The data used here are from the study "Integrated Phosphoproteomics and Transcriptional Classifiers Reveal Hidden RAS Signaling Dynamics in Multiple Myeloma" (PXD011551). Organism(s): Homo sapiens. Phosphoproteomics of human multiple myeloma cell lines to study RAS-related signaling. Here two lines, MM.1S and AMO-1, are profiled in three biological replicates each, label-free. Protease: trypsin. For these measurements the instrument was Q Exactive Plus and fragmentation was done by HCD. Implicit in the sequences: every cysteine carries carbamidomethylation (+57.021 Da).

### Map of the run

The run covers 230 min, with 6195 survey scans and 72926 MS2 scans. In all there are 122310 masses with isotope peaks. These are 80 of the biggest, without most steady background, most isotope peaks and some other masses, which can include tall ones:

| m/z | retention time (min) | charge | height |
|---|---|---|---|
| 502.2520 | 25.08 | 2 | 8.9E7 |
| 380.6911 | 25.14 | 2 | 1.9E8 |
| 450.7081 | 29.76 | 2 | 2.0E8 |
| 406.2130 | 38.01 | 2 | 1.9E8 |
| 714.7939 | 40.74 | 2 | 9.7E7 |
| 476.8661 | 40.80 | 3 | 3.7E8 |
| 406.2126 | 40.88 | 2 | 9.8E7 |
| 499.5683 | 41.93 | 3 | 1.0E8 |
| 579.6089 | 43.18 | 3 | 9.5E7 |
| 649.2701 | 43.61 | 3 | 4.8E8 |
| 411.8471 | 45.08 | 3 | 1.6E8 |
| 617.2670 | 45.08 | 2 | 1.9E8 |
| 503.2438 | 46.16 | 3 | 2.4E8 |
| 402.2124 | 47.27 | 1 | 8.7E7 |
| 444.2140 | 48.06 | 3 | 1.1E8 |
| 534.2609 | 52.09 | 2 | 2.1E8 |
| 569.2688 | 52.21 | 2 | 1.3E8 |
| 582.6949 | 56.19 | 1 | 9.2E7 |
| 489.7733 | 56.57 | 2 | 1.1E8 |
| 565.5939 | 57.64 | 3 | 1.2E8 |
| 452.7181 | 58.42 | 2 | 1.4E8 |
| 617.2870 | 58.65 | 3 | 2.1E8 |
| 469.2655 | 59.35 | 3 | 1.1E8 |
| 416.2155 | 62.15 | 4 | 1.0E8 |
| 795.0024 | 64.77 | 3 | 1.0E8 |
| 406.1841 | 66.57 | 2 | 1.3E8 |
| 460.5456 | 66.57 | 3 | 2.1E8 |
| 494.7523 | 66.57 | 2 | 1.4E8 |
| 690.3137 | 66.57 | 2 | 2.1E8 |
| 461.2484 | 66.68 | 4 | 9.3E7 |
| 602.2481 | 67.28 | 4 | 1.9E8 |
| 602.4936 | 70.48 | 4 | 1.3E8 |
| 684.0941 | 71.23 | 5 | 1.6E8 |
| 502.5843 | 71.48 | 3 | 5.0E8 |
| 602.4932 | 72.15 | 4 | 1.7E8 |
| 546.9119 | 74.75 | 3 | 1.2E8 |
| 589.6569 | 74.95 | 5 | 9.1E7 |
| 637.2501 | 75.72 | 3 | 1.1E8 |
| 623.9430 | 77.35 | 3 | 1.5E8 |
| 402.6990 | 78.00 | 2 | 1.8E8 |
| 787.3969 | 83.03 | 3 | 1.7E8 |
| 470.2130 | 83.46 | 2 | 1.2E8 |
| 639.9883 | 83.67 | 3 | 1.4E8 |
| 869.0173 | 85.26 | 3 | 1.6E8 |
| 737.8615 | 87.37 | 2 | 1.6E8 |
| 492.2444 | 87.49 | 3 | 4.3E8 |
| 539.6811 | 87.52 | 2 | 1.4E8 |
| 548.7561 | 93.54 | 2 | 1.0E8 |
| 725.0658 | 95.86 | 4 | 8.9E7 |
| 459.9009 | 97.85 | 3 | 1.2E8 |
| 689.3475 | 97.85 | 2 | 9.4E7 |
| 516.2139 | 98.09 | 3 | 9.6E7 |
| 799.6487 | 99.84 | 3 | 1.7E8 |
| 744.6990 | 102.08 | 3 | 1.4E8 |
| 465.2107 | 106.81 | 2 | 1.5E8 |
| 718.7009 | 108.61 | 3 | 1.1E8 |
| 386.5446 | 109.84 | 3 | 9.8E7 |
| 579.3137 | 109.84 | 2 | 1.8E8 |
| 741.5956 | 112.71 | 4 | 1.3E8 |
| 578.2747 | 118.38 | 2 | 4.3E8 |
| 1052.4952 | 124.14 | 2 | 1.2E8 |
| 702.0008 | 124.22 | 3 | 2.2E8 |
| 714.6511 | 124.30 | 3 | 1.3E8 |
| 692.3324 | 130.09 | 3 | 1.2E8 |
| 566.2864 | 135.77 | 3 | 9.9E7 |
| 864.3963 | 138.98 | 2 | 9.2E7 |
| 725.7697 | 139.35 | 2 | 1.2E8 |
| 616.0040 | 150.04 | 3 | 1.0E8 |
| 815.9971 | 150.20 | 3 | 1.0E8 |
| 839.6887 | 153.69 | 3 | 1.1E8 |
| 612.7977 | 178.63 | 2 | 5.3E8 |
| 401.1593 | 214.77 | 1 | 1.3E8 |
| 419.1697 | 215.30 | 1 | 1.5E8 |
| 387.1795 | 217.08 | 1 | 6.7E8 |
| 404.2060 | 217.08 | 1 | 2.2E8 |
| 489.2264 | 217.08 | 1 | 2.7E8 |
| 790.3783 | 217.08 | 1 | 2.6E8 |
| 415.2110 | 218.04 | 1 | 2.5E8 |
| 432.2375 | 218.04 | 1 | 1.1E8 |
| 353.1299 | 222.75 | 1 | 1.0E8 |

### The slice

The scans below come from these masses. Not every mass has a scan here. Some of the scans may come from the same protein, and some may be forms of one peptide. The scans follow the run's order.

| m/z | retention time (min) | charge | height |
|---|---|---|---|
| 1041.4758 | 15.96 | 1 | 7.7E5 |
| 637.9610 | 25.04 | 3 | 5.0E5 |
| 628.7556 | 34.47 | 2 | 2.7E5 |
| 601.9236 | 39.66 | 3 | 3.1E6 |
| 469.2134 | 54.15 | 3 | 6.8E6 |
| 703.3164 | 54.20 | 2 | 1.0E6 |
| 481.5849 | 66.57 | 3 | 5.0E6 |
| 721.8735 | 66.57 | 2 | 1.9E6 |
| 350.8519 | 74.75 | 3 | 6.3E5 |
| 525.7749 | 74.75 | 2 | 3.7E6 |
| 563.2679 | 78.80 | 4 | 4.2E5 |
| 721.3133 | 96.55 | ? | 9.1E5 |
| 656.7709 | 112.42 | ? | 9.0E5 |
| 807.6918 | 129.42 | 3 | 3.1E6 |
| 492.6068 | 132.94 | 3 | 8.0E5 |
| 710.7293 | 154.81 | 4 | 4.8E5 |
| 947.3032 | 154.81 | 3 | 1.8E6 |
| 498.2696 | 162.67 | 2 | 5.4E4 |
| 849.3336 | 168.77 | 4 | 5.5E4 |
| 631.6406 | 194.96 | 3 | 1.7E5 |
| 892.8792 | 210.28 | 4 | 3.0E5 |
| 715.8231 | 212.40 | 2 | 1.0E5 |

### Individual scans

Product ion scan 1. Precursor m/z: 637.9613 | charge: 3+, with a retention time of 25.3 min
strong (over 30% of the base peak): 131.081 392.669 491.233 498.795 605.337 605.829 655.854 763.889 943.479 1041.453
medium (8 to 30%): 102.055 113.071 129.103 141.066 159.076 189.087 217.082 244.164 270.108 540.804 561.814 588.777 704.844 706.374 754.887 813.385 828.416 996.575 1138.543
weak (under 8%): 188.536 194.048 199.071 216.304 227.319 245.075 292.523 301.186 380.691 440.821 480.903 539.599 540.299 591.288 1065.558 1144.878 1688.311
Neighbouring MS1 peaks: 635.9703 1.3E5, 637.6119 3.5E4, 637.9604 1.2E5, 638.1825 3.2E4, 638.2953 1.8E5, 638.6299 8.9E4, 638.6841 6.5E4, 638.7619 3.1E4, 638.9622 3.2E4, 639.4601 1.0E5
First choice: ASEDTTSGS[Phospho]PPKKSSAGPK
Match confidence: 0.95
Also possible: none found
Protein: Apoptosis inhibitor 5 (API5, Q9BZZ5)
Annotation:
498.795	y10^2+
763.889	y16-H3PO4^2+
655.854	y14-H3PO4^2+
605.337	y13-H3PO4^2+
131.081	a2
561.814	y12-H3PO4^2+
706.374	y15-H3PO4^2+
159.076	b2
189.087	int. TS
217.082	int. SE
102.055	imm E
244.164	y2
141.066	b2-H2O
704.844	y14^2+
996.575	y10
270.108	b3-H2O
828.416	y17-H3PO4^2+
129.103	y1-H2O
245.075	int. ED
199.071	int. SE-H2O
301.186	y3

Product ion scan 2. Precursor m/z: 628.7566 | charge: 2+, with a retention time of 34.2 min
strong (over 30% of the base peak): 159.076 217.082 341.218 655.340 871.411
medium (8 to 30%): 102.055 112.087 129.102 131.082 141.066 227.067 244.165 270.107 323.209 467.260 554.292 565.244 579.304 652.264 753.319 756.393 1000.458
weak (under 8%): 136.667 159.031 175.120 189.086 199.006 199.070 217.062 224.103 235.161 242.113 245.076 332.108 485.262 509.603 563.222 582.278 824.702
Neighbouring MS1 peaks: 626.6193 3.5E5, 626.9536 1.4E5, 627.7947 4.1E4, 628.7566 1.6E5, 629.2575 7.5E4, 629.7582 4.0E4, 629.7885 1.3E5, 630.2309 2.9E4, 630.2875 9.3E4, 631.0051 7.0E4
Compared with scan 1, the neutral mass is about 655.36 Da lighter. Shared peaks include that scan's b2 and y2. Shifted by that mass: that scan's y10 to 341.218 (y3 here).
First choice: ASEDTTSGS[Phospho]PPK
Match confidence: 0.98
Also possible: none found
Protein: Apoptosis inhibitor 5 (API5, Q9BZZ5)
Annotation:
341.218	y3
159.076	b2
871.411	y9-H3PO4
217.082	int. SE
655.340	y7-H3PO4
129.102	y1-H2O
467.260	y5-H3PO4
244.165	y2
102.055	imm E
270.107	b3-H2O
131.082	a2
554.292	y6-H3PO4
652.264	y6
753.319	y7
756.393	y8-H3PO4
323.209	y3-H2O
141.066	b2-H2O
565.244	y5
1000.458	y10-H3PO4
227.067	int. ED-H2O
189.086	int. TS
245.076	int. ED
332.108	int. SED
199.070	int. SE-H2O

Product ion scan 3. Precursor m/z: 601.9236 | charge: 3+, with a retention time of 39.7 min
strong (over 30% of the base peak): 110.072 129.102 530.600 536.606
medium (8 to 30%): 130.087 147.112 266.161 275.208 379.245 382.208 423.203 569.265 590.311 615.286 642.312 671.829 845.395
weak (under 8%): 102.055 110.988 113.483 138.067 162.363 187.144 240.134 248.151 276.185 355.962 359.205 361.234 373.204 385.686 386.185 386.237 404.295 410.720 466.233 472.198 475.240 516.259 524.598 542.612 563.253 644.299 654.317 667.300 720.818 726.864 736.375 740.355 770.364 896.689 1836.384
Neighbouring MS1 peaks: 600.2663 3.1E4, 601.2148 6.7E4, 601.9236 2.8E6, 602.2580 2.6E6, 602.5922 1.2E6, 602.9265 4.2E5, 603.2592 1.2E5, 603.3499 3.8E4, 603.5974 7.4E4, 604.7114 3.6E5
First choice: HKLTVS[Phospho]DGES[Phospho]GEEKK
Match confidence: 0.55
Also possible: HKLT[Phospho]VSDGES[Phospho]GEEKK, 0.40
The fragments leave the site open.
Protein: Transcriptional regulator ATRX (ATRX, P46100)
Annotation under the best match:
129.102	y1-H2O
110.072	imm H
147.112	y1
266.161	b2
275.208	y2
382.208	b7-H3PO4^2+
590.311	y5
845.395	y8-H3PO4
130.087	y1-NH3
423.203	y8-H3PO4^2+
379.245	b3
569.265	parent-H3PO4^3+
361.234	b3-H2O
248.151	b2-H2O
410.720	b8-H3PO4^2+
475.240	b9-H3PO4^2+
720.818	y13-H3PO4^2+
472.198	y8^2+
102.055	imm E
386.237	y3-H2O
516.259	y4-NH3

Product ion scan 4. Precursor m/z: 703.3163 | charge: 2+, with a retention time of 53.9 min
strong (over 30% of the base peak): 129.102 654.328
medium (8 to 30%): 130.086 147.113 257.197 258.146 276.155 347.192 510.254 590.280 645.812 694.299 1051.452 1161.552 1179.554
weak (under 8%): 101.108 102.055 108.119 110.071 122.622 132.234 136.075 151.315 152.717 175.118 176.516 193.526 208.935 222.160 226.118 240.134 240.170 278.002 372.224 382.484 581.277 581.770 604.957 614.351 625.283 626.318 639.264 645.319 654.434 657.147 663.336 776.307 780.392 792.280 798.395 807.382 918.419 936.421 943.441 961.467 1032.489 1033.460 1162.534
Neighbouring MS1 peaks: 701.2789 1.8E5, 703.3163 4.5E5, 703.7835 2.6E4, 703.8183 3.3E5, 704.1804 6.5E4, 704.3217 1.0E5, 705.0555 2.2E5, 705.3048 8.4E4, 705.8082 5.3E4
First choice: KKDELS[Phospho]DYAEK
Match confidence: 0.99
Also possible: none found
Protein: Transcriptional regulator ATRX (ATRX, P46100)
Annotation:
654.328	parent-H3PO4^2+
129.102	y1-H2O
1051.452	y9-H3PO4
147.113	y1
590.280	y10-H3PO4^2+
1179.554	y10-H3PO4
510.254	y4
258.146	y2-H2O
347.192	y3
1161.552	b10-H3PO4
130.086	y1-NH3
257.197	b2
276.155	y2
807.382	y7-H3PO4
936.421	y8-H3PO4
136.075	imm Y
798.395	b7-H3PO4
372.224	b3
961.467	b8-H3PO4
614.351	b5
101.108	a1
625.283	y5
102.055	imm E
639.264	y10^2+
792.280	y6
581.277	b10-H3PO4^2+
240.170	b2-NH3

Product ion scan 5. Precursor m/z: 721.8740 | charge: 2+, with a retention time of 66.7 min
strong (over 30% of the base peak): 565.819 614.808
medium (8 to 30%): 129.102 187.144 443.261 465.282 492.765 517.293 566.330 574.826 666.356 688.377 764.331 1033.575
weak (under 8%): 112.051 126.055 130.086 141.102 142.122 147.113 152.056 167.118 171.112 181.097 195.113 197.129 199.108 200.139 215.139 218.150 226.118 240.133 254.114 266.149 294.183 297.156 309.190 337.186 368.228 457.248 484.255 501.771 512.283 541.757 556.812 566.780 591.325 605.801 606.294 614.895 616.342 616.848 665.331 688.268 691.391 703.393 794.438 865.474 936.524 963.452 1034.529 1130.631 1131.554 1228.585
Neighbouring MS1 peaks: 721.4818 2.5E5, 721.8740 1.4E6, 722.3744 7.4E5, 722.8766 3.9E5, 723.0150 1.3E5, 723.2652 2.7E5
First choice: ITPPAAKPGS[Phospho]PQAK
Match confidence: 0.99
Also possible: none found
Protein: Nuclear pore complex protein Nup214 (NUP214, P35658)
Annotation:
565.819	y12-H3PO4^2+
614.808	y12^2+
443.261	y4
517.293	y11-H3PO4^2+
465.282	int. PPAAK
666.356	y7-H3PO4
129.102	y1-H2O
764.331	y7
187.144	a2
1033.575	y11-H3PO4
1131.554	y11
337.186	int. PPAA
605.801	y12-H2O^2+
218.150	y2
215.139	b2
1130.631	y12-H3PO4
266.149	int. PPA
240.133	int. PAA
200.139	y2-H2O
147.113	y1
368.228	int. PAAK
936.524	y10-H3PO4
665.331	y13^2+
195.113	int. PP
512.283	y5-H3PO4
606.294	y12-NH3^2+
226.118	int. PQ
171.112	int. TP-CO
199.108	int. TP
616.848	y13-H3PO4^2+ 13C
297.156	int. PQA
167.118	int. PP-CO
197.129	b2-H2O
130.086	y1-NH3
181.097	int. TP-H2O
616.342	y13-H3PO4^2+
294.183	b3-H2O

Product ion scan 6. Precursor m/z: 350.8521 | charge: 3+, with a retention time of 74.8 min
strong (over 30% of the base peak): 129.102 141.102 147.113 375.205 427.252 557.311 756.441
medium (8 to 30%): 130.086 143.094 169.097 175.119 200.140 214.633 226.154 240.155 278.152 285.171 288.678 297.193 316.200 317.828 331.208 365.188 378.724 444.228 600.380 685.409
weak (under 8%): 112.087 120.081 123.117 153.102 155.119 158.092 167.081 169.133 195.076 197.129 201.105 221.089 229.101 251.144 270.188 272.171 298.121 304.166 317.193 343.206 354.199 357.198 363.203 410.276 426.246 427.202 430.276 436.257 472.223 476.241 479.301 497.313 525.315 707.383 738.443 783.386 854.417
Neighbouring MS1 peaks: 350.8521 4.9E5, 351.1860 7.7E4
First choice: VPAKLS[Phospho]PMK
Match confidence: 0.99
Also possible: none found
Protein: Nuclear pore complex protein Nup214 (NUP214, P35658)
Annotation:
129.102	y1-H2O
557.311	y5-H3PO4
756.441	y7-H3PO4
147.113	y1
375.205	y3
427.252	y8-H3PO4^2+
130.086	y1-NH3
378.724	y7-H3PO4^2+
685.409	y6-H3PO4
444.228	y4-H3PO4
317.828	y8^3+
297.193	int. PAK
278.152	y2
197.129	b2
343.206	y6-H3PO4^2+
476.241	y8^2+
410.276	int. PAKL
854.417	y7
169.133	a2
357.198	y3-H2O
783.386	y6

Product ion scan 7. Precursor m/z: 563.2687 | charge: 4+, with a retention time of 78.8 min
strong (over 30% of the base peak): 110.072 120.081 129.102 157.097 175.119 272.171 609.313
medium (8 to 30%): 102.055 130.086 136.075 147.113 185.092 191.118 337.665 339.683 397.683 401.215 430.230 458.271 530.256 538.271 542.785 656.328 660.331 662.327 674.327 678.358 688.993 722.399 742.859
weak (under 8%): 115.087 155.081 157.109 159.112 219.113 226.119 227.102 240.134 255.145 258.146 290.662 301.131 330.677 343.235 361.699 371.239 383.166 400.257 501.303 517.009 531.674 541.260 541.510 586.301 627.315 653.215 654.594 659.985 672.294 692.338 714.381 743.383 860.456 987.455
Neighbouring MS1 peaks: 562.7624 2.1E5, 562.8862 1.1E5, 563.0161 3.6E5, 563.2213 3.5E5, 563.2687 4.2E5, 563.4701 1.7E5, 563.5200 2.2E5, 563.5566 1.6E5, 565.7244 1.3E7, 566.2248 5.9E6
First choice: SPSGLRS[Phospho]PSESPQHIAHPER at M+1
Match confidence: 0.60
Also possible: SPS[Phospho]GLRSPSESPQHIAHPER at M+1, 0.25; S[Phospho]PSGLRSPSESPQHIAHPER at M+1, 0.05; SPSGLRSPS[Phospho]ESPQHIAHPER at M+1, 0.05
The fragments leave the site open.
Protein: Zinc finger FYVE domain-containing protein 26 (ZFYVE26, Q68DK2)
Annotation under the best match:
110.072	imm H
157.097	a2
175.119	y1
609.313	y5
185.092	b2
102.055	imm E
688.993	y18^3+
722.399	y6
401.215	y3
538.271	y4
430.230	y7^2+
542.785	y9^2+
742.859	y13^2+
659.985	y17^3+
541.260	y19^4+
157.109	y1-H2O
586.301	y10^2+
258.146	int. SGL
361.699	y6^2+
383.166	b7^2+
290.662	b6-H2O^2+
541.510	y19^4+ 13C
240.134	int. SGL-H2O

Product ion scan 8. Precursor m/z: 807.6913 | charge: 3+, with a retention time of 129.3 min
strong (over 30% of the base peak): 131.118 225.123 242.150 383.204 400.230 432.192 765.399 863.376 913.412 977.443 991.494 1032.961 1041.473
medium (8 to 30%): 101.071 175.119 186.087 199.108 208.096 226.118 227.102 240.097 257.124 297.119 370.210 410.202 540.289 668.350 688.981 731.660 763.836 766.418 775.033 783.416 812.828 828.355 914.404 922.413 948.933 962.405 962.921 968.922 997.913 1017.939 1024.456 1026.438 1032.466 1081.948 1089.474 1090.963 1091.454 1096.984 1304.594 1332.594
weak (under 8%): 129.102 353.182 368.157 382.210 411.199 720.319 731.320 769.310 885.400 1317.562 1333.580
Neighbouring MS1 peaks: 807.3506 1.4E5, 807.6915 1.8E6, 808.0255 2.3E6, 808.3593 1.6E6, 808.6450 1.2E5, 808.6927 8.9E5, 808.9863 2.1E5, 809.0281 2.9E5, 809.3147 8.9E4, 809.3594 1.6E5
First choice: unidentified

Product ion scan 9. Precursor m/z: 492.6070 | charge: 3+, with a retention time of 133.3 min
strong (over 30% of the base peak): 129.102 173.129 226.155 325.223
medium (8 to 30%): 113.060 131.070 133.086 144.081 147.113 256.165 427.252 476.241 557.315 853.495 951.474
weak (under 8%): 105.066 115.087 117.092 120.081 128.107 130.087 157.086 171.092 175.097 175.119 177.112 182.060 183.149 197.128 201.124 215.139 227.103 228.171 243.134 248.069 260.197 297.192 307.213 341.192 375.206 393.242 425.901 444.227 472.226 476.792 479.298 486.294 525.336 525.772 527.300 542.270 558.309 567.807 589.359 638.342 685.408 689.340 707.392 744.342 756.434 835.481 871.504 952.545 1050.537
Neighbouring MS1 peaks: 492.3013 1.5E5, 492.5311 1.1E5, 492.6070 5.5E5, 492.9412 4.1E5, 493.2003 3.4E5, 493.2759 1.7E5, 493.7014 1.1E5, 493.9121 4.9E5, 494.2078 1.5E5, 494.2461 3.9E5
Against scan 6, the neutral mass is about 425.26 Da heavier. Recurring here: that scan's y1, y3 and y8^2+.
First choice: SLPKVPAKLS[Phospho]PMK
Match confidence: 0.99
Also possible: none found
Protein: Nuclear pore complex protein Nup214 (NUP214, P35658)
Annotation:
173.129	a2
129.102	y1-H2O
226.155	int. PK
325.223	int. PKV
853.495	y8-H3PO4
951.474	y8
147.113	y1
427.252	y8-H3PO4^2+
476.241	y8^2+
557.315	y5-H3PO4
589.359	y11-H3PO4^2+
425.901	y11^3+
201.124	b2
130.087	y1-NH3
375.206	y3
444.227	y4-H3PO4
297.192	int. PAK
756.434	y7-H3PO4
685.408	y6-H3PO4
476.792	y9-H3PO4^2+
525.772	y9^2+
525.336	b5
197.128	int. VP
228.171	int. KV
1050.537	y9
638.342	y11^2+

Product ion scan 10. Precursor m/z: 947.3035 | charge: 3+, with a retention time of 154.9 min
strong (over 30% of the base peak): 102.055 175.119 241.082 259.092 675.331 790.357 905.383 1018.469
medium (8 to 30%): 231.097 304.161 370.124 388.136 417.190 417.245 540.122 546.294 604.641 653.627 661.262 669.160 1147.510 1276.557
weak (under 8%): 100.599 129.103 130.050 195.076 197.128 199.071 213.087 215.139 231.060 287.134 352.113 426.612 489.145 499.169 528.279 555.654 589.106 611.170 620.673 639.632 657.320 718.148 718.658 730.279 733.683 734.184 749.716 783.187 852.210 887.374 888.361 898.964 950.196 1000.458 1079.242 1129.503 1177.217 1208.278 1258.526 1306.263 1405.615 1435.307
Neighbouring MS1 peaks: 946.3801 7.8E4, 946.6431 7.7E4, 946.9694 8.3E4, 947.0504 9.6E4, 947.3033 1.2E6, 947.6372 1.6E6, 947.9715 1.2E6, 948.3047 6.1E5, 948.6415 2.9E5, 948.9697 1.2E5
First choice: EEEEEEEEEEEEEEEDEN[Deamidated]DDS[Phospho]K at M+1
Match confidence: 0.45
Also possible: EEEEEEEEEEEEEEEDENDDS[Phospho]K at M+2, 0.10
The extra dalton could be deamidation or an isotope peak.
Protein: Transcriptional regulator ATRX (ATRX, P46100), if the peptide is right
Annotation under the best match:
259.092	b2
241.082	b2-H2O
102.055	a1
370.124	b3-H2O
388.136	b3
231.097	a2
129.103	y1-H2O
499.169	b4-H2O

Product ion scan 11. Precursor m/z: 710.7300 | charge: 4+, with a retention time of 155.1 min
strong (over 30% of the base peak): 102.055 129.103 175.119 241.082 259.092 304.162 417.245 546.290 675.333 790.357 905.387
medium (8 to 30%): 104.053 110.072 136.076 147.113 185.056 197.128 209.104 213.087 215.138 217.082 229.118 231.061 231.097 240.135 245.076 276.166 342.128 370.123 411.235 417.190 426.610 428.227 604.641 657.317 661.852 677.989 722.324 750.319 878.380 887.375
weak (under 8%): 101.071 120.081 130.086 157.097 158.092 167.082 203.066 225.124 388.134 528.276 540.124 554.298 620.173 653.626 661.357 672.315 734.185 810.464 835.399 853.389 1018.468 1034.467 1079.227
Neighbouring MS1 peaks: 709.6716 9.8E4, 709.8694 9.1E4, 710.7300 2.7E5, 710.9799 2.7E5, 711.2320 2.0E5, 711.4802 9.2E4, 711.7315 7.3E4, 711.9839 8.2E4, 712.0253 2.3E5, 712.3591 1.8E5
First choice: EEEEEEEEEEEEEEEDEN[Deamidated]DDS[Phospho]K at M+1
Match confidence: 0.35
Also possible: EEEEEEEEEEEEEEEDENDDS[Phospho]K at M+2, 0.05
The extra dalton could be deamidation or an isotope peak.
Protein: Transcriptional regulator ATRX (ATRX, P46100), if the peptide is right
Annotation under the best match:
102.055	a1
241.082	b2-H2O
259.092	b2
129.103	y1-H2O
370.123	b3-H2O
231.097	a2
147.113	y1
388.134	b3
130.086	y1-NH3

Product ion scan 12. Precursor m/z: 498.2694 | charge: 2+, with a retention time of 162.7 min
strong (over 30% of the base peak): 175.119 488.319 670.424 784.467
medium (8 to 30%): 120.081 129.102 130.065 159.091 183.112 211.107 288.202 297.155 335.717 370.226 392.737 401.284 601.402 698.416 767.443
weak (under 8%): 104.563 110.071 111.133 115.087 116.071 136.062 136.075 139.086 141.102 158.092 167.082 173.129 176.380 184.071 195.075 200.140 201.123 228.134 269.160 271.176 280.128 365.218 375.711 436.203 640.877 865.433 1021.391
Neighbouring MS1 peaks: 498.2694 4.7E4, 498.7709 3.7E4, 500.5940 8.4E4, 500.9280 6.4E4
First choice: INS[Phospho]LSLIR
Match confidence: 0.99
Also possible: none found
Protein: Hyccin 2 (HYCC2, Q8IXS8)
Annotation:
784.467	y7-H3PO4
488.319	y4
670.424	y6-H3PO4
175.119	y1
288.202	y2
297.155	b3-H3PO4
211.107	b2-NH3
601.402	y5
183.112	int. LS-H2O
392.737	y7-H3PO4^2+
401.284	y3
335.717	y6-H3PO4^2+
228.134	b2
201.123	int. LS
200.140	a2
271.176	y2-NH3
158.092	y1-NH3
173.129	int. LS-CO

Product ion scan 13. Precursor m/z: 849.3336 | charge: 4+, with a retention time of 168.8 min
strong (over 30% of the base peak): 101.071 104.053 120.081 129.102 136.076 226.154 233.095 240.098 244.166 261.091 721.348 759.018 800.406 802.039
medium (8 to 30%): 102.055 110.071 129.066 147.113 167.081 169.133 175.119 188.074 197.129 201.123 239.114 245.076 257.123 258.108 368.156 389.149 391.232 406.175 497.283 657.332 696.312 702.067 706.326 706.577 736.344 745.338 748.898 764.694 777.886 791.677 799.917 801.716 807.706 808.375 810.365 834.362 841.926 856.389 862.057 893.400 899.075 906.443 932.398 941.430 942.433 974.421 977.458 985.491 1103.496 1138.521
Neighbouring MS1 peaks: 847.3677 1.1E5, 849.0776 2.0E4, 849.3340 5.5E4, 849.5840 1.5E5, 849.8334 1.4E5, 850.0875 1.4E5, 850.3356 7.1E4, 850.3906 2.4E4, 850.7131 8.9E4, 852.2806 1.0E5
First choice: MEQQYES[Phospho]S[Phospho]S[Phospho]DGTEKLPEREEICHFPK
Match confidence: 0.30
Also possible: MEQQY[Phospho]ES[Phospho]S[Phospho]SDGTEKLPEREEICHFPK, 0.20; MEQQY[Phospho]ES[Phospho]SS[Phospho]DGTEKLPEREEICHFPK, 0.15; MEQQY[Phospho]ESS[Phospho]S[Phospho]DGTEKLPEREEICHFPK, 0.15
The fragments leave the site open.
Protein: Transcriptional regulator ATRX (ATRX, P46100)
Annotation under the best match:
244.166	y2
129.102	y1-H2O
261.091	b2
721.348	y11^2+
233.095	a2
136.076	imm Y
101.071	imm Q
104.053	imm M
120.081	imm F
226.154	y2-H2O
110.071	imm H
389.149	b3
102.055	imm E
147.113	y1
985.491	y16^2+
777.886	y12^2+
657.332	y16^3+
841.926	y13^2+
391.232	y3

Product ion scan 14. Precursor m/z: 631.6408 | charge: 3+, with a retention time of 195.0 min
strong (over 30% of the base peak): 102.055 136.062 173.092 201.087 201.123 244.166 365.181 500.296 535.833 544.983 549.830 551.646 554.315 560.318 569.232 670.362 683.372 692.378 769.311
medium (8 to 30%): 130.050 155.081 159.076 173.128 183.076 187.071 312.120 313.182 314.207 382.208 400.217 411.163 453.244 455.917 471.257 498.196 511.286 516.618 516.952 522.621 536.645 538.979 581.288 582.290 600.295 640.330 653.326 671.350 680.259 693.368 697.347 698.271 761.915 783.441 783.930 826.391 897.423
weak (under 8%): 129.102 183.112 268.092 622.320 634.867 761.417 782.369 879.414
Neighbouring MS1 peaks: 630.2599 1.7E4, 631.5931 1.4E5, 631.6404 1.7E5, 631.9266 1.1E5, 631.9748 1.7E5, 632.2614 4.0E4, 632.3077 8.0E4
First choice: RRPPGPPLQVTS[Phospho]DLS[Phospho]L
Match confidence: 0.50
Also possible: RRPPGPPLQVT[Phospho]SDLS[Phospho]L, 0.35
The fragments leave the site open.
Protein: Isoform 2 of Formin-like protein 1 (FMNL1, O95466-2)
Annotation under the best match:
549.830	b10^2+
500.296	b9^2+
692.378	b13-H3PO4^2+
201.123	y2-H3PO4
314.207	y3-H3PO4
634.867	b12-H3PO4^2+

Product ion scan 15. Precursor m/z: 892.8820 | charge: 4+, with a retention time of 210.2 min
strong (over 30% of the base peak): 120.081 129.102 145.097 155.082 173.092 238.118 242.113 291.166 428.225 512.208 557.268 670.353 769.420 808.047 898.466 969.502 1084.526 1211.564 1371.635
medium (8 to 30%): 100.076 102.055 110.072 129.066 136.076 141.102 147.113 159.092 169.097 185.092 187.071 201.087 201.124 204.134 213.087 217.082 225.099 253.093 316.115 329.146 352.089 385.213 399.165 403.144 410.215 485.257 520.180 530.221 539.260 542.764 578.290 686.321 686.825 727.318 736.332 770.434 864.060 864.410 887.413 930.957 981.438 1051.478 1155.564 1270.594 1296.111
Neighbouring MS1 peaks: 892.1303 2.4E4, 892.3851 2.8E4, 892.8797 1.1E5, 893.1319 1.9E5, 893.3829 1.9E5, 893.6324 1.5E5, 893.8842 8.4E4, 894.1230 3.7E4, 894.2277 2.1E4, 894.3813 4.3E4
First choice: ATSSSNPS[Phospho]S[Phospho]PAPDWYKDFVTDADAEVLEHSGK
Match confidence: 0.25
Also possible: ATS[Phospho]SSNPSS[Phospho]PAPDWYKDFVTDADAEVLEHSGK, 0.20; ATSSS[Phospho]NPSS[Phospho]PAPDWYKDFVTDADAEVLEHSGK, 0.15; ATSS[Phospho]SNPSS[Phospho]PAPDWYKDFVTDADAEVLEHSGK, 0.10
The fragments leave the site open.
Protein: Transcriptional regulator ATRX (ATRX, P46100), if the peptide is right
Annotation under the best match:
670.353	y6
769.420	y7
428.225	y4
242.113	b3-H2O
557.268	y5
129.102	y1-H2O
898.466	y8
155.082	b2-H2O
173.092	b2
291.166	y3
145.097	a2
1211.564	y21^2+
969.502	y9
1371.635	y13
1084.526	y10
808.047	y21^3+
120.081	imm F
159.092	imm W
136.076	imm Y
102.055	imm E
1155.564	y11
213.087	int. PD
217.082	int. TD
187.071	int. DA
485.257	y9^2+
686.825	y13^2+ 13C
530.221	b6-H2O
399.165	int. PDW
110.072	imm H
204.134	y2
169.097	int. PA
686.321	y13^2+
141.102	int. PA-CO
539.260	y5-H2O
403.144	int. TDAD
930.957	y17^2+
1270.594	y12
329.146	b4-H2O
201.087	int. AE
410.215	y4-H2O
147.113	y1
185.092	int. PD-CO
542.764	y10^2+
385.213	y7^2+
578.290	y11^2+
201.124	int. VT
225.099	int. HS
316.115	int. DAE

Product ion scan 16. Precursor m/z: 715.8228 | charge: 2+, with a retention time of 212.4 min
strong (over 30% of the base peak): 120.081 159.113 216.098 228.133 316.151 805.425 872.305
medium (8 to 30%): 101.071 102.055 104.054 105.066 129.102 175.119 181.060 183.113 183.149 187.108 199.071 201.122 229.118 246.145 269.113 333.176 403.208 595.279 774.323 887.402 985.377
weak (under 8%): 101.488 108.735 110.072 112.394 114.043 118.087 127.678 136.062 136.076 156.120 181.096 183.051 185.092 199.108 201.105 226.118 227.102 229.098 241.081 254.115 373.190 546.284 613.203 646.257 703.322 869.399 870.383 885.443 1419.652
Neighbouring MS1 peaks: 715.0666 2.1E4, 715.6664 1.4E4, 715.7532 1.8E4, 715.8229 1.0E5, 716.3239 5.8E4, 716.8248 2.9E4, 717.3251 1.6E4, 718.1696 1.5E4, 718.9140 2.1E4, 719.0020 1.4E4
First choice: SPS[Phospho]FNMQLISQV
Match confidence: 0.80
Also possible: S[Phospho]PSFNMQLISQV, 0.20
The fragments leave the site open.
Protein: Hyccin 2 (HYCC2, Q8IXS8)
Annotation under the best match:
316.151	y3-NH3
228.133	y2-H2O
872.305	b7
120.081	imm F
229.118	y2-NH3
887.402	b8-H3PO4
101.071	imm Q
246.145	y2
104.054	imm M
333.176	y3
774.323	b7-H3PO4
985.377	b8
646.257	b6-H3PO4
373.190	int. MQL
118.087	y1
613.203	b5
254.115	b3-H3PO4
185.092	b2

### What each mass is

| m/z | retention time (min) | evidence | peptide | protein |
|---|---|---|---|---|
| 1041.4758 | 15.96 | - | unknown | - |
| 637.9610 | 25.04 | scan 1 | ASEDTTSGS[Phospho]PPKKSSAGPK | API5 |
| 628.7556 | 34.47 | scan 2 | ASEDTTSGS[Phospho]PPK | API5 |
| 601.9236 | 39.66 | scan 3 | HKLTVS[Phospho]DGES[Phospho]GEEKK (site uncertain) | ATRX |
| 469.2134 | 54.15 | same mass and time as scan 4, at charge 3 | KKDELS[Phospho]DYAEK | ATRX |
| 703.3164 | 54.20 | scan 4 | KKDELS[Phospho]DYAEK | ATRX |
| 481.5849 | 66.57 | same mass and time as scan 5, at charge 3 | ITPPAAKPGS[Phospho]PQAK | NUP214 |
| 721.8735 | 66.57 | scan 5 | ITPPAAKPGS[Phospho]PQAK | NUP214 |
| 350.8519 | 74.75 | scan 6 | VPAKLS[Phospho]PMK | NUP214 |
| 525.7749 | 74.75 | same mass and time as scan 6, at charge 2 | VPAKLS[Phospho]PMK | NUP214 |
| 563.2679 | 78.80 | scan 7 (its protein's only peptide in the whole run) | SPSGLRS[Phospho]PSESPQHIAHPER at M+1 (site uncertain) | ZFYVE26 (rests on one peptide) |
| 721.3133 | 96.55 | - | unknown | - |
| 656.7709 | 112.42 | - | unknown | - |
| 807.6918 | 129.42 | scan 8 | unknown | - |
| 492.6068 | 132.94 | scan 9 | SLPKVPAKLS[Phospho]PMK | NUP214 |
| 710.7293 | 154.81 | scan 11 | EEEEEEEEEEEEEEEDEN[Deamidated]DDS[Phospho]K at M+1 (only a guess) | ATRX, if the peptide is right |
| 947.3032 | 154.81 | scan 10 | EEEEEEEEEEEEEEEDEN[Deamidated]DDS[Phospho]K at M+1 (only a guess) | ATRX, if the peptide is right |
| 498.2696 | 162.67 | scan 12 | INS[Phospho]LSLIR | HYCC2 |
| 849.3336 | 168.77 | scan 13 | MEQQYES[Phospho]S[Phospho]S[Phospho]DGTEKLPEREEICHFPK (site uncertain) | ATRX |
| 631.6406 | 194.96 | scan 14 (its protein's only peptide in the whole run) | RRPPGPPLQVTS[Phospho]DLS[Phospho]L (site uncertain) | FMNL1 (rests on one peptide) |
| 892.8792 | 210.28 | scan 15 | ATSSSNPS[Phospho]S[Phospho]PAPDWYKDFVTDADAEVLEHSGK (only a guess) | ATRX, if the peptide is right |
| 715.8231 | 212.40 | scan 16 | SPS[Phospho]FNMQLISQV (site uncertain) | HYCC2 |

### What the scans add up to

- Scans 1 and 2: 2 peptides of Apoptosis inhibitor 5 (API5, Q9BZZ5). These scans cover residues 456-474 of its 524 residues.
- Scans 3, 4 and 13: 3 peptides of Transcriptional regulator ATRX (ATRX, P46100). These scans cover residues 1005-1030, 1056-1066 and 1343-1357 of its 2492 residues. Scans 10, 11 and 15 may belong here too.
- Scans 5, 6 and 9: 3 peptides of Nuclear pore complex protein Nup214 (NUP214, P35658). These scans cover residues 669-682 and 931-943 of its 2090 residues.
- Scans 12 and 16: 2 peptides of Hyccin 2 (HYCC2, Q8IXS8). These scans cover residues 440-447 and 519-530 of its 530 residues.